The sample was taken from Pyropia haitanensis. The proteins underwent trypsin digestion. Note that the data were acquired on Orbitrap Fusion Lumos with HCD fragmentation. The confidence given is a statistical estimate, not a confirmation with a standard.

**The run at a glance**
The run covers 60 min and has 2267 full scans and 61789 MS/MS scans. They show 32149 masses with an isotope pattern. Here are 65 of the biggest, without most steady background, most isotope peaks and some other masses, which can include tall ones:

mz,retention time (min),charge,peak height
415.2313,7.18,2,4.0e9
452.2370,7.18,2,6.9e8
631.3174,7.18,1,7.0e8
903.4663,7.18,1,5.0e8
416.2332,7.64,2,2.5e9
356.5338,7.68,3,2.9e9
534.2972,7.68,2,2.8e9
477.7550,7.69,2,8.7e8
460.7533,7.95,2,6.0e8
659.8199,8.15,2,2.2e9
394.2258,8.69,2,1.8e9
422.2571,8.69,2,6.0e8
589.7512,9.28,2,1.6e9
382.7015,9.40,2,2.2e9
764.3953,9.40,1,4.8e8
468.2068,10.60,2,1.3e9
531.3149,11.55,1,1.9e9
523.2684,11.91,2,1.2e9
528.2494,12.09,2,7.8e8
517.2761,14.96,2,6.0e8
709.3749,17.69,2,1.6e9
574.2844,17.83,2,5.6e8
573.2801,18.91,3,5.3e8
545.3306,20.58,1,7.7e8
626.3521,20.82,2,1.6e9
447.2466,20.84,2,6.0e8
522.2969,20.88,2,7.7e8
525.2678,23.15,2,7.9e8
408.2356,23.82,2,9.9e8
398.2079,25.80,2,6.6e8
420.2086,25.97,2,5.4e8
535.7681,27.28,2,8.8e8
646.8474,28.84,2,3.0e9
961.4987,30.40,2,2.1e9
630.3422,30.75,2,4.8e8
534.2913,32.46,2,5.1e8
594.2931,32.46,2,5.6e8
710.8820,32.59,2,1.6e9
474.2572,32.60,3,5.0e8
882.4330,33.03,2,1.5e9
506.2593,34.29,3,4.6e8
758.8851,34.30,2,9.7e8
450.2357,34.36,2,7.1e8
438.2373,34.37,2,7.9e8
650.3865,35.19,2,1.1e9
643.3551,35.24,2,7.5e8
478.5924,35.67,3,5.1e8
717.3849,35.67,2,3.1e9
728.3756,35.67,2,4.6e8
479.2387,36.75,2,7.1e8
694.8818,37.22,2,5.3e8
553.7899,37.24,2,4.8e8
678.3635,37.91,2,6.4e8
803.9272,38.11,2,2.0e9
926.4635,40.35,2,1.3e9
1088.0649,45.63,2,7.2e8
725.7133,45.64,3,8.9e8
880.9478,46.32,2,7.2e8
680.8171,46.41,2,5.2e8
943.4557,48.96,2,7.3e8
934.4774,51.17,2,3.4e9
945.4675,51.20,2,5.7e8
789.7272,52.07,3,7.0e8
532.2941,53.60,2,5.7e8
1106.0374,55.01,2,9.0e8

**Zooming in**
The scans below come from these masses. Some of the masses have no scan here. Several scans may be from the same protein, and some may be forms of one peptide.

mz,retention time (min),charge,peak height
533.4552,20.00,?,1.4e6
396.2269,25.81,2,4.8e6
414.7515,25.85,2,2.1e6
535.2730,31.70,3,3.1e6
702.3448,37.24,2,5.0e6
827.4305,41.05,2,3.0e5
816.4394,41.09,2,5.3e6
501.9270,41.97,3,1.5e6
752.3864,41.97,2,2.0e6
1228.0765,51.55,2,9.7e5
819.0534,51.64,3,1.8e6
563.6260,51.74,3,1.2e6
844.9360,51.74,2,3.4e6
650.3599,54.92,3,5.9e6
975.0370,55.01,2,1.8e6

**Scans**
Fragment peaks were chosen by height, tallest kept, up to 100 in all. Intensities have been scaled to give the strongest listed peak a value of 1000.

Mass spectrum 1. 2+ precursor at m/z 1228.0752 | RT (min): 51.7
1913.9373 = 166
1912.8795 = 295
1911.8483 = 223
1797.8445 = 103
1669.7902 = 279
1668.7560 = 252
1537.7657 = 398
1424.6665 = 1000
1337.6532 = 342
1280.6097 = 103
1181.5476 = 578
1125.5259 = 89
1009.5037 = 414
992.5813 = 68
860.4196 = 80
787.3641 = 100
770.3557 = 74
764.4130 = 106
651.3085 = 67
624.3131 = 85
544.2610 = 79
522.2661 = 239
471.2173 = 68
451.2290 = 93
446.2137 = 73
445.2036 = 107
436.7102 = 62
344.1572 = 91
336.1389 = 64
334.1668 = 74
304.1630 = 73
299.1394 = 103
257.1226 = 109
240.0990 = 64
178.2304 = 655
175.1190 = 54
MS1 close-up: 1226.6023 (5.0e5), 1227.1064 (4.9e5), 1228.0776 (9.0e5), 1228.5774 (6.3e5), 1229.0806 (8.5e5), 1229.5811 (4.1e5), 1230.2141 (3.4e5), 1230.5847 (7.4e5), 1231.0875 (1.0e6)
Peak annotations: 175.1190 is y1; 304.1630 is y2; 451.2290 is y3; 522.2661 is y4; 651.3085 is y5; 1009.5037 is y9; 1181.5476 is y11; 1280.6097 is y12; 1337.6532 is y13; 1424.6665 is y14; 1537.7657 is y15; 1911.8483 is y18; 445.2036 is b4; 787.3641 is b7; 1125.5259 is y21-NH3++; 299.1394 is b3-H2O; 257.1226 is internal QQ; 344.1572 is internal SQQ; 471.2173 is internal QQVN[Deamidated]
Top candidate: TSQQVN[Deamidated]QMISGVGDSSALEAFER
Certainty: 0.50
Also possible: TSQQVNQ[Deamidated]MISGVGDSSALEAFER - 0.45
Too few site-determining ions to place the modification firmly.
Source protein: Uncharacterized protein (I4F81_006798, A0ACC3C2R1, Pyropia yezoensis)

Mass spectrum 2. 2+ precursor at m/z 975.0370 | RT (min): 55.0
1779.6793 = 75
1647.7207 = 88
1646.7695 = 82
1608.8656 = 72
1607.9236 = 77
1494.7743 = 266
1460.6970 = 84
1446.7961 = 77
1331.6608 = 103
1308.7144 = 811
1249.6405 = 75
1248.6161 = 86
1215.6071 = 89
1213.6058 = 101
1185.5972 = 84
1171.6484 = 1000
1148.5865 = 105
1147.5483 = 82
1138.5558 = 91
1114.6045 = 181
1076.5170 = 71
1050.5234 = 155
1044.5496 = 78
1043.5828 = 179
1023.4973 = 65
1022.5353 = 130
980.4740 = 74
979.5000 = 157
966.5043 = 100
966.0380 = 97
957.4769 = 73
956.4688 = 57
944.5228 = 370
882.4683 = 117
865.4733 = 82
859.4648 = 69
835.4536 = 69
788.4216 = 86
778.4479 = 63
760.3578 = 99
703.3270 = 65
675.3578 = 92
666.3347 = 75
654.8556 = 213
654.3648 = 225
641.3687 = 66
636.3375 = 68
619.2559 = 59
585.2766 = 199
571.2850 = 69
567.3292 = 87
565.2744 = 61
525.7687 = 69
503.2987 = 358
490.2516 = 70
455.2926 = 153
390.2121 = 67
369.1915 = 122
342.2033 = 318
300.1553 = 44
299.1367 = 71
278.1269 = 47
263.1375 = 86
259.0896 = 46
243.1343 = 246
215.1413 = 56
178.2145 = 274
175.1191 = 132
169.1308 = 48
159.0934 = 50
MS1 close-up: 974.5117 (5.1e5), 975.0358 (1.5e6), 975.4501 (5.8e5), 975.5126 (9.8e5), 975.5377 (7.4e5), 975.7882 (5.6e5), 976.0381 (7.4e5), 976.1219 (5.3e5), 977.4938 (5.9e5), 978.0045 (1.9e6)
Peak annotations: 175.1191 is y1; 390.2121 is y4; 503.2987 is y5; 788.4216 is y8; 944.5228 is y10; 1043.5828 is y11; 1114.6045 is y12; 1171.6484 is y13; 1308.7144 is y14; 654.8556 is y14++; 1494.7743 is y15; 243.1343 is b2; 342.2033 is b3; 455.2926 is b4; 641.3687 is b5; 835.4536 is b7; 1446.7961 is b14; 1044.5496 is b10-H2O; 215.1413 is a2; 966.0380 is precursor-H2O++; 966.5043 is precursor-NH3++; 159.0934 is Imm-W
Top candidate: ELVLWHGAVGVLGDIGASR
Certainty: 0.99
Source protein: Uncharacterized protein (I4F81_006798, A0ACC3C2R1, Pyropia yezoensis)

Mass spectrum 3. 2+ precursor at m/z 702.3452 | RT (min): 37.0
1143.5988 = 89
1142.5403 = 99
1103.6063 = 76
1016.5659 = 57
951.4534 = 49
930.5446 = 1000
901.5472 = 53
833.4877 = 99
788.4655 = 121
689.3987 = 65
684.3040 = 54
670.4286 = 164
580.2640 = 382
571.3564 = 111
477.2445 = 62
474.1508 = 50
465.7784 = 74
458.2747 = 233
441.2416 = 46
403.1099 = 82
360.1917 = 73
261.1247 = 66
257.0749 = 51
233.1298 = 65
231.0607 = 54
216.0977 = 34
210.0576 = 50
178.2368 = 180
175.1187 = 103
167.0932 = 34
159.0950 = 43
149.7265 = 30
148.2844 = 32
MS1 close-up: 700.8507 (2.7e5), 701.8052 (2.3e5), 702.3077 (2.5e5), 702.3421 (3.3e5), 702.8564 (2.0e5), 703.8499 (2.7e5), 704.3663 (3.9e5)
Peak annotations: 175.1187 is y1; 458.2747 is y4; 571.3564 is y5; 670.4286 is y6; 833.4877 is y7; 930.5446 is y8; 465.7784 is y8++; 231.0607 is b2; 403.1099 is b4; 474.1508 is b5; 441.2416 is y4-NH3; 233.1298 is internal PY-CO; 261.1247 is internal PY; 360.1917 is internal PYV
Top candidate: DDDGAPYVLPSVR
Certainty: 0.99
Source protein: Uncharacterized protein (I4F81_004510, A0ACC3BWH6, Pyropia yezoensis)

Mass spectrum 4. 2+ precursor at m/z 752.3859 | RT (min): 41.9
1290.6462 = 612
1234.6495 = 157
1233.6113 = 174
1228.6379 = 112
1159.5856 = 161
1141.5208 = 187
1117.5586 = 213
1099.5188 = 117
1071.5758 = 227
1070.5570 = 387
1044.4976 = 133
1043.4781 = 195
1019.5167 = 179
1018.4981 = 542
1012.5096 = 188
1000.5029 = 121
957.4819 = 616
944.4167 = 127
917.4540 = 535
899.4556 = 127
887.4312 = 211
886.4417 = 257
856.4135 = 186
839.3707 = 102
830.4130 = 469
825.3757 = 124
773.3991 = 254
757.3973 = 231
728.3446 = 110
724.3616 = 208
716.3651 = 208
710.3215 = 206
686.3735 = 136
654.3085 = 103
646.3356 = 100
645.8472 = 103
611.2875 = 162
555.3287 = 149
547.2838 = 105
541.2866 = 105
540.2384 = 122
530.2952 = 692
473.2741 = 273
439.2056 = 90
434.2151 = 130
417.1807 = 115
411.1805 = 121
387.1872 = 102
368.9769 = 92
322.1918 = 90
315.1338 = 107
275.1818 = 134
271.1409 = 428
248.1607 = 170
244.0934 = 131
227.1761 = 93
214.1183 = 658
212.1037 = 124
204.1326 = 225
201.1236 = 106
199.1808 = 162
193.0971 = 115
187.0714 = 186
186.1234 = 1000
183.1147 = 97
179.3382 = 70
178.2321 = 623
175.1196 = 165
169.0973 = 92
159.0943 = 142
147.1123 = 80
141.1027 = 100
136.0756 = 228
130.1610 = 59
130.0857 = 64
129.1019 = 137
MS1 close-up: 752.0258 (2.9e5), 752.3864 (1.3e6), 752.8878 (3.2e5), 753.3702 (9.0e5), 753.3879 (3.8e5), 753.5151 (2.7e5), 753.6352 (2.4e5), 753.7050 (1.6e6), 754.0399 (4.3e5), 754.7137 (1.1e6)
Peak annotations: 147.1123 is y1; 248.1607 is y2; 555.3287 is y5; 686.3735 is y6; 757.3973 is y7; 886.4417 is y8; 957.4819 is y9; 1070.5570 is y10; 1233.6113 is y11; 1290.6462 is y12; 214.1183 is b2; 271.1409 is b3; 547.2838 is b5; 129.1019 is y1-H2O; 130.0857 is y1-NH3; 417.1807 is b4-NH3; 186.1234 is a2; 411.1805 is internal AMHA; 136.0756 is Imm-Y
Top candidate: NVGYLAEAMHAVTK
Certainty: 0.99
Source protein: Uncharacterized protein (I4F81_004510, A0ACC3BWH6, Pyropia yezoensis)

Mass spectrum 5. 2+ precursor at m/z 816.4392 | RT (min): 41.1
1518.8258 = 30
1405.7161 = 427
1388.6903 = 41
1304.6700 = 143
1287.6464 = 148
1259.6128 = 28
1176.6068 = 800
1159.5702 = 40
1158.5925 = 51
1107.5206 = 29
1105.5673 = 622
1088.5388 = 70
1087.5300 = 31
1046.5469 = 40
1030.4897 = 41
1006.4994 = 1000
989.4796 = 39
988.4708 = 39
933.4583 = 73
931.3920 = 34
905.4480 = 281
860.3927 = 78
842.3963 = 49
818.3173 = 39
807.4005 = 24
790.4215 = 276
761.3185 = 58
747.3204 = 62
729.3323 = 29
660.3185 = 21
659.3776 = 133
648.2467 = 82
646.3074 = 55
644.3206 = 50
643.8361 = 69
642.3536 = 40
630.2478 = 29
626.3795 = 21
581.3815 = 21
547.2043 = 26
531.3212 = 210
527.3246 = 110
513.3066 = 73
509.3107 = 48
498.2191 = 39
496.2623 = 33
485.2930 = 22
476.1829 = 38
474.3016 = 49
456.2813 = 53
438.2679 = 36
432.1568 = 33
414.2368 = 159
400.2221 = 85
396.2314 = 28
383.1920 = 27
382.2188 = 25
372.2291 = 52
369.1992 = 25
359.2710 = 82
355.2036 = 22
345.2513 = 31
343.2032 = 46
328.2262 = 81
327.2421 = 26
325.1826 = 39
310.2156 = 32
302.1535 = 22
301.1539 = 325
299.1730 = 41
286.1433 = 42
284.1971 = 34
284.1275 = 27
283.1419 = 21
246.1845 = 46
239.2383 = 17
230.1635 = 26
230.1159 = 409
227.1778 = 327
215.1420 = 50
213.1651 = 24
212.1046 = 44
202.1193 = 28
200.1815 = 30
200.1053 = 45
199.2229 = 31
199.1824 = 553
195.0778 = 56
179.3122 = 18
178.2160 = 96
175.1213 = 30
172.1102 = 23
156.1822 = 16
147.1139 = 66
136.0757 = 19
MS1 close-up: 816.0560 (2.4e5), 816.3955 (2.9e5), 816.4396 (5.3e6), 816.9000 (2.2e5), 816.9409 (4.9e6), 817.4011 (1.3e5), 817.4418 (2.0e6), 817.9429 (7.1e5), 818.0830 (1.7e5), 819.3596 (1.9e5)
Peak annotations: 147.1139 is y1; 246.1845 is y2; 359.2710 is y3; 474.3016 is y4; 531.3212 is y5; 659.3776 is y6; 790.4215 is y7; 905.4480 is y8; 1006.4994 is y9; 1105.5673 is y10; 1176.6068 is y11; 1304.6700 is y12; 1405.7161 is y13; 227.1778 is b2; 328.2262 is b3; 456.2813 is b4; 527.3246 is b5; 1158.5925 is b11; 513.3066 is y5-H2O; 642.3536 is y6-NH3; 989.4796 is y9-NH3; 1088.5388 is y10-NH3; 1159.5702 is y11-NH3; 1287.6464 is y12-NH3; 643.8361 is y12-H2O++; 644.3206 is y12-NH3++; 1388.6903 is y13-NH3; 310.2156 is b3-H2O; 509.3107 is b5-H2O; 199.1824 is a2; 172.1102 is internal QA-CO; 200.1053 is internal QA; 202.1193 is internal TQ-CO; 212.1046 is internal TQ-H2O; 215.1420 is internal IT; 230.1159 is internal TQ; 283.1419 is internal TQA-H2O; 286.1433 is internal GDL; 299.1730 is internal QAV; 301.1539 is internal TQA; 343.2032 is internal ITQ; 400.2221 is internal TQAV; 414.2368 is internal ITQA; 432.1568 is internal DMQG; 476.1829 is internal TDMQ
Top candidate: IITQAVTDMQGDLVK
Certainty: 0.99
Source protein: Uncharacterized protein (I4F81_006798, A0ACC3C2R1, Pyropia yezoensis)

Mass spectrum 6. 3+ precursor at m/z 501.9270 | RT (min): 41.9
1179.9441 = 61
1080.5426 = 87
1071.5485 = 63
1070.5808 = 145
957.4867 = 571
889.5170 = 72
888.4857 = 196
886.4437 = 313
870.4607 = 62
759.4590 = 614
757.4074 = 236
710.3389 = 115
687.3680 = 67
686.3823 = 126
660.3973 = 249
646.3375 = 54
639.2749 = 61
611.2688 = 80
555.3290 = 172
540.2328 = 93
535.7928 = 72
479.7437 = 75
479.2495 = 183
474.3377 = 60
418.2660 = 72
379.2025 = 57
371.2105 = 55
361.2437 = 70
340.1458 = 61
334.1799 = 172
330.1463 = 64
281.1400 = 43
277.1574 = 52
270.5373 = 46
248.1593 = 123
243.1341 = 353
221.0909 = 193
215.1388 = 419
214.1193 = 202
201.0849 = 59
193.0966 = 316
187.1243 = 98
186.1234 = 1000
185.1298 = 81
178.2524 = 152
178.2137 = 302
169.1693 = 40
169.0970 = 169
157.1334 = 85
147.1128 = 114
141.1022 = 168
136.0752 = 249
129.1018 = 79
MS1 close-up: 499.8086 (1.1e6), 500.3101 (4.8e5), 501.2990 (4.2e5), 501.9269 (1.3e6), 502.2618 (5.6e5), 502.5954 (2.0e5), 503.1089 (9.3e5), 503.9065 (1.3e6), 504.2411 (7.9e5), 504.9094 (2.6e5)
Same neutral mass as scan 4, in a different charge state and at about the same time. Recurring here: that scan's b2, y1, y2, y5, y7, y8, y9 and y10.
Peak annotations: 147.1128 is y1; 248.1593 is y2; 418.2660 is y4; 555.3290 is y5; 757.4074 is y7; 379.2025 is y7++; 886.4437 is y8; 957.4867 is y9; 479.2495 is y9++; 1070.5808 is y10; 535.7928 is y10++; 214.1193 is b2; 129.1018 is y1-H2O; 186.1234 is a2; 157.1334 is internal LA-CO; 185.1298 is internal LA; 193.0966 is internal GY-CO; 221.0909 is internal GY; 277.1574 is internal YL; 334.1799 is internal GYL; 340.1458 is internal AMH; 136.0752 is Imm-Y; 187.1243 is a2 M+1
Top candidate: NVGYLAEAMHAVTK
Certainty: 0.99
Source protein: Uncharacterized protein (I4F81_004510, A0ACC3BWH6, Pyropia yezoensis)

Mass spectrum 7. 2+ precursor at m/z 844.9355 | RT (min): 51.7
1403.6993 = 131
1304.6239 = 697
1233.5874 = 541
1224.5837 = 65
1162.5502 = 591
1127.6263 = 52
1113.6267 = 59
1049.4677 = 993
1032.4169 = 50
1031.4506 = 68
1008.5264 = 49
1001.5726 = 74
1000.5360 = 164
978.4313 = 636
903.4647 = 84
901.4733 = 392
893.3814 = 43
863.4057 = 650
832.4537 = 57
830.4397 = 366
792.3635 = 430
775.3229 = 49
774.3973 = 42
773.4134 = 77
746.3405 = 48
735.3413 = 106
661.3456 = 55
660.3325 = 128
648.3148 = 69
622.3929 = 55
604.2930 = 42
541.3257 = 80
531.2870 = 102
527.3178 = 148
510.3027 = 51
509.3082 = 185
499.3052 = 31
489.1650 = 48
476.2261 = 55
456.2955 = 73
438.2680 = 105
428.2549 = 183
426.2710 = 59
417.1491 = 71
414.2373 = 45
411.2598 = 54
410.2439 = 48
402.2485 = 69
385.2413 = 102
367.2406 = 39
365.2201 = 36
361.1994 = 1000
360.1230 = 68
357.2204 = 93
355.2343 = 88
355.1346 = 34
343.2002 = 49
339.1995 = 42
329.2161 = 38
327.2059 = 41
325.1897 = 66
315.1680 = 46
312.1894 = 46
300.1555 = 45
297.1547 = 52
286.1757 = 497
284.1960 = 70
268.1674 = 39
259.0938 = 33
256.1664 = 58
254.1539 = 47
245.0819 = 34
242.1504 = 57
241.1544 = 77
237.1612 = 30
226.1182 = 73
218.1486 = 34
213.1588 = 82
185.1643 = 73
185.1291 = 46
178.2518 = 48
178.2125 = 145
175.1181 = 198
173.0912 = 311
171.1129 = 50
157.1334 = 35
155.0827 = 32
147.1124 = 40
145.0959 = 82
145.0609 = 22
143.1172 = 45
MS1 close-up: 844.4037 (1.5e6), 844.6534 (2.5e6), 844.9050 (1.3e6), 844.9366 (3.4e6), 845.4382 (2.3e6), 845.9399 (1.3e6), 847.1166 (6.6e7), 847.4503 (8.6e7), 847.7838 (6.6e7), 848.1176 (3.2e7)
Peak annotations: 175.1181 is y1; 361.1994 is y2; 476.2261 is y3; 648.3148 is y5; 735.3413 is y6; 792.3635 is y7; 863.4057 is y8; 978.4313 is y9; 1049.4677 is y10; 1162.5502 is y11; 1233.5874 is y12; 1304.6239 is y13; 1403.6993 is y14; 173.0912 is b2; 286.1757 is b3; 385.2413 is b4; 527.3178 is b6; 1031.4506 is y10-H2O; 155.0827 is b2-H2O; 268.1674 is b3-H2O; 367.2406 is b4-H2O; 438.2680 is b5-H2O; 509.3082 is b6-H2O; 622.3929 is b7-H2O; 145.0959 is a2; 143.1172 is internal VA-CO; 145.0609 is internal GS; 157.1334 is internal AL-CO; 171.1129 is internal VA; 185.1291 is internal AL; 185.1643 is internal LV-CO; 213.1588 is internal LV; 242.1504 is internal VAA; 256.1664 is internal AAL; 284.1960 is internal ALV; 300.1555 is internal LAD; 327.2059 is internal AALA; 355.2343 is internal ALVA
Top candidate: TALVAALADAGSTADWR
Certainty: 0.99
Source protein: Uncharacterized protein (I4F81_004510, A0ACC3BWH6, Pyropia yezoensis)

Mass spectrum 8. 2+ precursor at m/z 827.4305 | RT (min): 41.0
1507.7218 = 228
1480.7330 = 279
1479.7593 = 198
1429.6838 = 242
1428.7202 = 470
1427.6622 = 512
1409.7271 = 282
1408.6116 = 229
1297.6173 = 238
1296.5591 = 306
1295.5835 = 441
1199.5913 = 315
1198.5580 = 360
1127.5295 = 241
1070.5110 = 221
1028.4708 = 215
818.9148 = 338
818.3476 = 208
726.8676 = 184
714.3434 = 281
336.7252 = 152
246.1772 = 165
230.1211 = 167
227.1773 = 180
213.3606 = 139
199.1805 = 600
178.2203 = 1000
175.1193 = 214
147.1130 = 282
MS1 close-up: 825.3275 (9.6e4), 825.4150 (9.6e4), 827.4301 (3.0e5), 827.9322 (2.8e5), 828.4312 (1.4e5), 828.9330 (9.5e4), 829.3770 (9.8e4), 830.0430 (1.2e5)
Compared with scan 5, this peptide measures about 21.98 Da heavier. Shared peaks include that scan's b2, y1 and y2. Shifted by that mass: scan 5's y9 to 1028.4708, y10 to 1127.5295.
Peak annotations: 147.1130 is y1; 246.1772 is y2; 1028.4708 is y9; 1127.5295 is y10; 1198.5580 is y11; 1427.6622 is y13; 714.3434 is y13++; 227.1773 is b2; 1295.5835 is b12; 1507.7218 is b14; 199.1805 is a2; 818.9148 is precursor-NH3++
Top candidate: IITQAVTDMQGDLVK plus a sodium ion in place of a proton (+21.982 Da), site not determined
Certainty: 0.90
Source protein: Uncharacterized protein (I4F81_006798, A0ACC3C2R1, Pyropia yezoensis)

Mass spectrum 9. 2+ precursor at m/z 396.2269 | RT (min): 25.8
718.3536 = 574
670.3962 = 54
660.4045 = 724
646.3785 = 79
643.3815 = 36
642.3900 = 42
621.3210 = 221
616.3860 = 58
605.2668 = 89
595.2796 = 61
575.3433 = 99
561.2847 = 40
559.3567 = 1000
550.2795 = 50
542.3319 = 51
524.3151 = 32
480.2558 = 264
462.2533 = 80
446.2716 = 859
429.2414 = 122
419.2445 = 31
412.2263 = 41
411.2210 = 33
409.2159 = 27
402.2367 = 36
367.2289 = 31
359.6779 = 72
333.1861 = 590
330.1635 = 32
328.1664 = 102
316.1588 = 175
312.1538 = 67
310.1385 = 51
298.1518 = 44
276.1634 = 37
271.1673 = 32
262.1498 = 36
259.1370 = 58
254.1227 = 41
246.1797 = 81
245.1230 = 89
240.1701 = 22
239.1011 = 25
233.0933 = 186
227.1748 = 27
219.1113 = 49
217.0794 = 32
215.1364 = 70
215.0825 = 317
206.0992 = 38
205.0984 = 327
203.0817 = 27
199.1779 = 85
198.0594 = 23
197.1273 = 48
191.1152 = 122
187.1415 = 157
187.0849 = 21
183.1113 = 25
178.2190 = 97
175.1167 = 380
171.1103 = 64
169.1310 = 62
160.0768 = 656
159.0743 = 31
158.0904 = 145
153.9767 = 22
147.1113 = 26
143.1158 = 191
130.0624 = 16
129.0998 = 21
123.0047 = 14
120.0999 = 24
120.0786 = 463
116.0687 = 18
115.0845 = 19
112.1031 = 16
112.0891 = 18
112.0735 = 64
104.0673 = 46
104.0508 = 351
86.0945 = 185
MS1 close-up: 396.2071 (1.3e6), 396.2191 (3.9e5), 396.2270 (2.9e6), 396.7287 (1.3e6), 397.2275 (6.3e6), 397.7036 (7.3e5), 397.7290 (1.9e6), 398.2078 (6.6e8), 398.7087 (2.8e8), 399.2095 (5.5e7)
Peak annotations: 175.1167 is y1; 276.1634 is y2; 333.1861 is y3; 446.2716 is y4; 559.3567 is y5; 660.4045 is y6; 233.0933 is b2; 158.0904 is y1-NH3; 259.1370 is y2-NH3; 316.1588 is y3-NH3; 429.2414 is y4-NH3; 542.3319 is y5-NH3; 642.3900 is y6-H2O; 643.3815 is y6-NH3; 215.0825 is b2-H2O; 328.1664 is b3-H2O; 205.0984 is a2; 143.1158 is internal LG-CO; 159.0743 is internal GT; 171.1103 is internal LG; 187.1415 is internal TL-CO; 197.1273 is internal TL-H2O; 199.1779 is internal LL-CO; 215.1364 is internal TL; 227.1748 is internal LL; 86.0945 is Imm-L/I; 104.0508 is Imm-M; 206.0992 is a2 M+1
Top candidate: MTLLGTR
Certainty: 0.99
Source protein: Uncharacterized protein (I4F81_006798, A0ACC3C2R1, Pyropia yezoensis)

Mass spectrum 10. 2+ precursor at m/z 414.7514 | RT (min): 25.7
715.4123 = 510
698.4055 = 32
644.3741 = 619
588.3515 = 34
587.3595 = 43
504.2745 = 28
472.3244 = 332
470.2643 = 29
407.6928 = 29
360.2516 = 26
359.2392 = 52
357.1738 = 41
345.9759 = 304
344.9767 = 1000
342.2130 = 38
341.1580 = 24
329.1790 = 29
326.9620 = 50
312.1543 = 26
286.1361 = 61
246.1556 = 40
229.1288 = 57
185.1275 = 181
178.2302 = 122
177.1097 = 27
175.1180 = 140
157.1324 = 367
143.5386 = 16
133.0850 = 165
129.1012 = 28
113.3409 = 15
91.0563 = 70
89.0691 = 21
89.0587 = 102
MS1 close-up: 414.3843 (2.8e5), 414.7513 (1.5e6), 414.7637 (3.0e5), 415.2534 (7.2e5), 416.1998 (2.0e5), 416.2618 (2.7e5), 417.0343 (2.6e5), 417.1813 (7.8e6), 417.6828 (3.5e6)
Peak annotations: 175.1180 is y1; 246.1556 is y2; 359.2392 is y3; 472.3244 is y4; 587.3595 is y5; 644.3741 is y6; 715.4123 is y7; 185.1275 is b2; 357.1738 is b4; 470.2643 is b5; 229.1288 is y2-NH3; 342.2130 is y3-NH3; 157.1324 is a2; 329.1790 is a4
Top candidate: LAGDLLAR
Certainty: 0.99
Source protein: Uncharacterized protein (I4F81_004510, A0ACC3BWH6, Pyropia yezoensis)

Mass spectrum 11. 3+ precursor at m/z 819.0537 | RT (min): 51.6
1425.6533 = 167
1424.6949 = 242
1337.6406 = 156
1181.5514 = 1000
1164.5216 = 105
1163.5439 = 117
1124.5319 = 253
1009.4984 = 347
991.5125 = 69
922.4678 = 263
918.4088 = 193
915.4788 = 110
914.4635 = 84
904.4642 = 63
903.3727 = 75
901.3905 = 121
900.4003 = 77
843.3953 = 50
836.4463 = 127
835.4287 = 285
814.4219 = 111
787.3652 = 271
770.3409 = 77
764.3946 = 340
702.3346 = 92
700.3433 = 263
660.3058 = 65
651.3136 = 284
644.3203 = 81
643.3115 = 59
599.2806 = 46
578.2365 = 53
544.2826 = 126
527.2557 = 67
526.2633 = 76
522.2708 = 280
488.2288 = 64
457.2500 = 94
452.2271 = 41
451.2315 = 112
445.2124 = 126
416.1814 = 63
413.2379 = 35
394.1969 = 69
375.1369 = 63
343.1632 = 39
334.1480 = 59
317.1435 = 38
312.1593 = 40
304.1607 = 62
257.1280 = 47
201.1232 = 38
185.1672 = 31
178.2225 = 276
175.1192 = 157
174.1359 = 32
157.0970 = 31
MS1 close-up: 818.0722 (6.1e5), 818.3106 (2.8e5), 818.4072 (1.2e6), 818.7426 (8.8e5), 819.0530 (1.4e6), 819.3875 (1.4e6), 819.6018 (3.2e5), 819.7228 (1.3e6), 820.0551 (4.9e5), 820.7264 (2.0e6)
Peak annotations: 175.1192 is y1; 304.1607 is y2; 451.2315 is y3; 522.2708 is y4; 651.3136 is y5; 764.3946 is y6; 835.4287 is y7; 922.4678 is y8; 1009.4984 is y9; 1124.5319 is y10; 1181.5514 is y11; 1337.6406 is y13; 1424.6949 is y14; 317.1435 is b3; 445.2124 is b4; 544.2826 is b5; 787.3652 is b7; 918.4088 is b8; 904.4642 is y8-H2O; 1163.5439 is y11-H2O; 1164.5216 is y11-NH3; 660.3058 is y13-H2O++; 526.2633 is b5-H2O; 527.2557 is b5-NH3; 770.3409 is b7-NH3; 900.4003 is b8-H2O; 901.3905 is b8-NH3; 157.0970 is internal GV; 201.1232 is internal IS; 257.1280 is internal QQ; 343.1632 is internal QVN[Deamidated]; 375.1369 is internal N[Deamidated]QM
Top candidate: TSQQVN[Deamidated]QMISGVGDSSALEAFER
Certainty: 0.55
Also possible: TSQQVNQ[Deamidated]MISGVGDSSALEAFER - 0.35
Source protein: Uncharacterized protein (I4F81_006798, A0ACC3C2R1, Pyropia yezoensis)

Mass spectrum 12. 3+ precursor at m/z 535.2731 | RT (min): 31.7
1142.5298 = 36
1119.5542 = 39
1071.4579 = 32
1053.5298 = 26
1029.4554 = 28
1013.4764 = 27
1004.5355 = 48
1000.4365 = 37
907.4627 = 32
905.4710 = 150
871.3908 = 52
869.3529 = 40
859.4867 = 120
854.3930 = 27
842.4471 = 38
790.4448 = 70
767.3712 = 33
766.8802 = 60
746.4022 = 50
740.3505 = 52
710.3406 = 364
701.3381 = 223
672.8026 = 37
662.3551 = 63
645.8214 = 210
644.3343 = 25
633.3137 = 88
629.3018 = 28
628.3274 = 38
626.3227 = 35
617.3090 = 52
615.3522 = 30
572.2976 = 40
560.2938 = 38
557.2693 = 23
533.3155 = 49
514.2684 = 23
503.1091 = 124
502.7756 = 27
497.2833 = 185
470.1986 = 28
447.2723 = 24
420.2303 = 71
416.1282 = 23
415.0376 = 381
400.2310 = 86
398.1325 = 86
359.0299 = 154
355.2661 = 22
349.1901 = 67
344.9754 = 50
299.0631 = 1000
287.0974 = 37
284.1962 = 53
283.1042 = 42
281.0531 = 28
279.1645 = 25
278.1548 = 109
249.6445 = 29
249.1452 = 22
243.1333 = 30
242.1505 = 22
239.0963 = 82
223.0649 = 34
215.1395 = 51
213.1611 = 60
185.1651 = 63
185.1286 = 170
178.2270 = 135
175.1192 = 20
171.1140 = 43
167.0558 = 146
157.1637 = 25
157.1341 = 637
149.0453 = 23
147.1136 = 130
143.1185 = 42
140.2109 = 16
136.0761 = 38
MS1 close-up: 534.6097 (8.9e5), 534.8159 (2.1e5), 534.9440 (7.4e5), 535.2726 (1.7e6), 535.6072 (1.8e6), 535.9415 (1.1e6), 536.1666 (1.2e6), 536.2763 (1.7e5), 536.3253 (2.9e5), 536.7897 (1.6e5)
Peak annotations: 147.1136 is y1; 278.1548 is y2; 349.1901 is y3; 420.2303 is y4; 533.3155 is y5; 662.3551 is y6; 790.4448 is y7; 905.4710 is y8; 1004.5355 is y9; 502.7756 is y9++; 1119.5542 is y10; 560.2938 is y10++; 617.3090 is y11++; 645.8214 is y12++; 710.3406 is y13++; 766.8802 is y14++; 185.1286 is b2; 644.3343 is y6-H2O; 701.3381 is y13-H2O++; 157.1341 is a2; 287.0974 is internal GND
Top candidate: ALEGNDVDKELAAMK
Certainty: 0.99
Source protein: Uncharacterized protein (I4F81_006798, A0ACC3C2R1, Pyropia yezoensis)
Probably co-isolated: VALVYGQMNEPPGAR (3+), giving 171.1140 is b2; 175.1192 is y1; 284.1962 is b3; 400.2310 is y4; 497.2833 is y5; 626.3227 is y6

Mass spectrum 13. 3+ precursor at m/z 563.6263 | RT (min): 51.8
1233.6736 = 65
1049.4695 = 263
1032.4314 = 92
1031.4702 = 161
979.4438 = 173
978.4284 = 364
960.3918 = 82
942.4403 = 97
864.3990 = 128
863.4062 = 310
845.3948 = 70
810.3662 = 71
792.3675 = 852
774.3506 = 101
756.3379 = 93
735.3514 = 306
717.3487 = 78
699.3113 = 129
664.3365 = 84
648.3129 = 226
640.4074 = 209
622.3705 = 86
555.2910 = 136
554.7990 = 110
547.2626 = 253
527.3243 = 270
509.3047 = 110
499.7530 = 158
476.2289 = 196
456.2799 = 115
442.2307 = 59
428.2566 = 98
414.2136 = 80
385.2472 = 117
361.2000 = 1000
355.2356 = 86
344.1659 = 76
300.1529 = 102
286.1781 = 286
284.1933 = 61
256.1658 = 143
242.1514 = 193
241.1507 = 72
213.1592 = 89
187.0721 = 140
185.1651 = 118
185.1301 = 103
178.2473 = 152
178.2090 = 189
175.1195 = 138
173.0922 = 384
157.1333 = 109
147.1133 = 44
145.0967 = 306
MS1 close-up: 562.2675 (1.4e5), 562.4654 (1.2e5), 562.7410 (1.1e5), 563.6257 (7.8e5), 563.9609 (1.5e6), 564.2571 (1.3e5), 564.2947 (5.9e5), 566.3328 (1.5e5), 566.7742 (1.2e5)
Same neutral mass as scan 7, in a different charge state and at about the same time. Shared peaks include scan 7's y2, y3, y5, y6, y7, y8, y9 and y10.
Peak annotations: 175.1195 is y1; 361.2000 is y2; 476.2289 is y3; 547.2626 is y4; 648.3129 is y5; 735.3514 is y6; 792.3675 is y7; 863.4062 is y8; 978.4284 is y9; 1049.4695 is y10; 173.0922 is b2; 286.1781 is b3; 385.2472 is b4; 456.2799 is b5; 527.3243 is b6; 640.4074 is b7; 774.3506 is y7-H2O; 845.3948 is y8-H2O; 1031.4702 is y10-H2O; 1032.4314 is y10-NH3; 509.3047 is b6-H2O; 145.0967 is a2; 157.1333 is internal AL-CO; 185.1301 is internal AL; 185.1651 is internal LV-CO; 187.0721 is internal AD; 213.1592 is internal LV; 242.1514 is internal VAA; 256.1658 is internal AAL; 355.2356 is internal ALVA
Top candidate: TALVAALADAGSTADWR
Certainty: 0.99
Source protein: Uncharacterized protein (I4F81_004510, A0ACC3BWH6, Pyropia yezoensis)

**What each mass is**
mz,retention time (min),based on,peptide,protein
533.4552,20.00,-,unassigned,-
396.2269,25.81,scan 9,MTLLGTR,Uncharacterized protein (A0ACC3C2R1)
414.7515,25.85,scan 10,LAGDLLAR,Uncharacterized protein (A0ACC3BWH6)
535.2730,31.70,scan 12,ALEGNDVDKELAAMK,Uncharacterized protein (A0ACC3C2R1)
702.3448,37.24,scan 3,DDDGAPYVLPSVR,Uncharacterized protein (A0ACC3BWH6)
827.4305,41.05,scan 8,IITQAVTDMQGDLVK + a sodium ion in place of a proton (+21.982 Da) (site open),Uncharacterized protein (A0ACC3C2R1)
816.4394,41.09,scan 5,IITQAVTDMQGDLVK,Uncharacterized protein (A0ACC3C2R1)
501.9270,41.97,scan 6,NVGYLAEAMHAVTK,Uncharacterized protein (A0ACC3BWH6)
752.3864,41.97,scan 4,NVGYLAEAMHAVTK,Uncharacterized protein (A0ACC3BWH6)
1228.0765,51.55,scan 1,TSQQVN[Deamidated]QMISGVGDSSALEAFER (site uncertain),Uncharacterized protein (A0ACC3C2R1)
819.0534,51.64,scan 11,TSQQVN[Deamidated]QMISGVGDSSALEAFER (uncertain),Uncharacterized protein (A0ACC3C2R1)
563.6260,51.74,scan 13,TALVAALADAGSTADWR,Uncharacterized protein (A0ACC3BWH6)
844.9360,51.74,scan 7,TALVAALADAGSTADWR,Uncharacterized protein (A0ACC3BWH6)
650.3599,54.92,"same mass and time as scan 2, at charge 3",ELVLWHGAVGVLGDIGASR,Uncharacterized protein (A0ACC3C2R1)
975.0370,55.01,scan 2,ELVLWHGAVGVLGDIGASR,Uncharacterized protein (A0ACC3C2R1)

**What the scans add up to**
- Scans 1, 2, 5, 8, 9, 11 and 12: 5 peptides of Uncharacterized protein (I4F81_006798, A0ACC3C2R1, Pyropia yezoensis). These scans cover residues 147-165, 283-289, 319-333, 439-461 and 495-509 of its 542 residues.
- Scans 3, 4, 6, 7, 10 and 13: 4 peptides of Uncharacterized protein (I4F81_004510, A0ACC3BWH6, Pyropia yezoensis). These scans cover residues 255-267, 323-330, 548-564 and 609-622 of its 625 residues.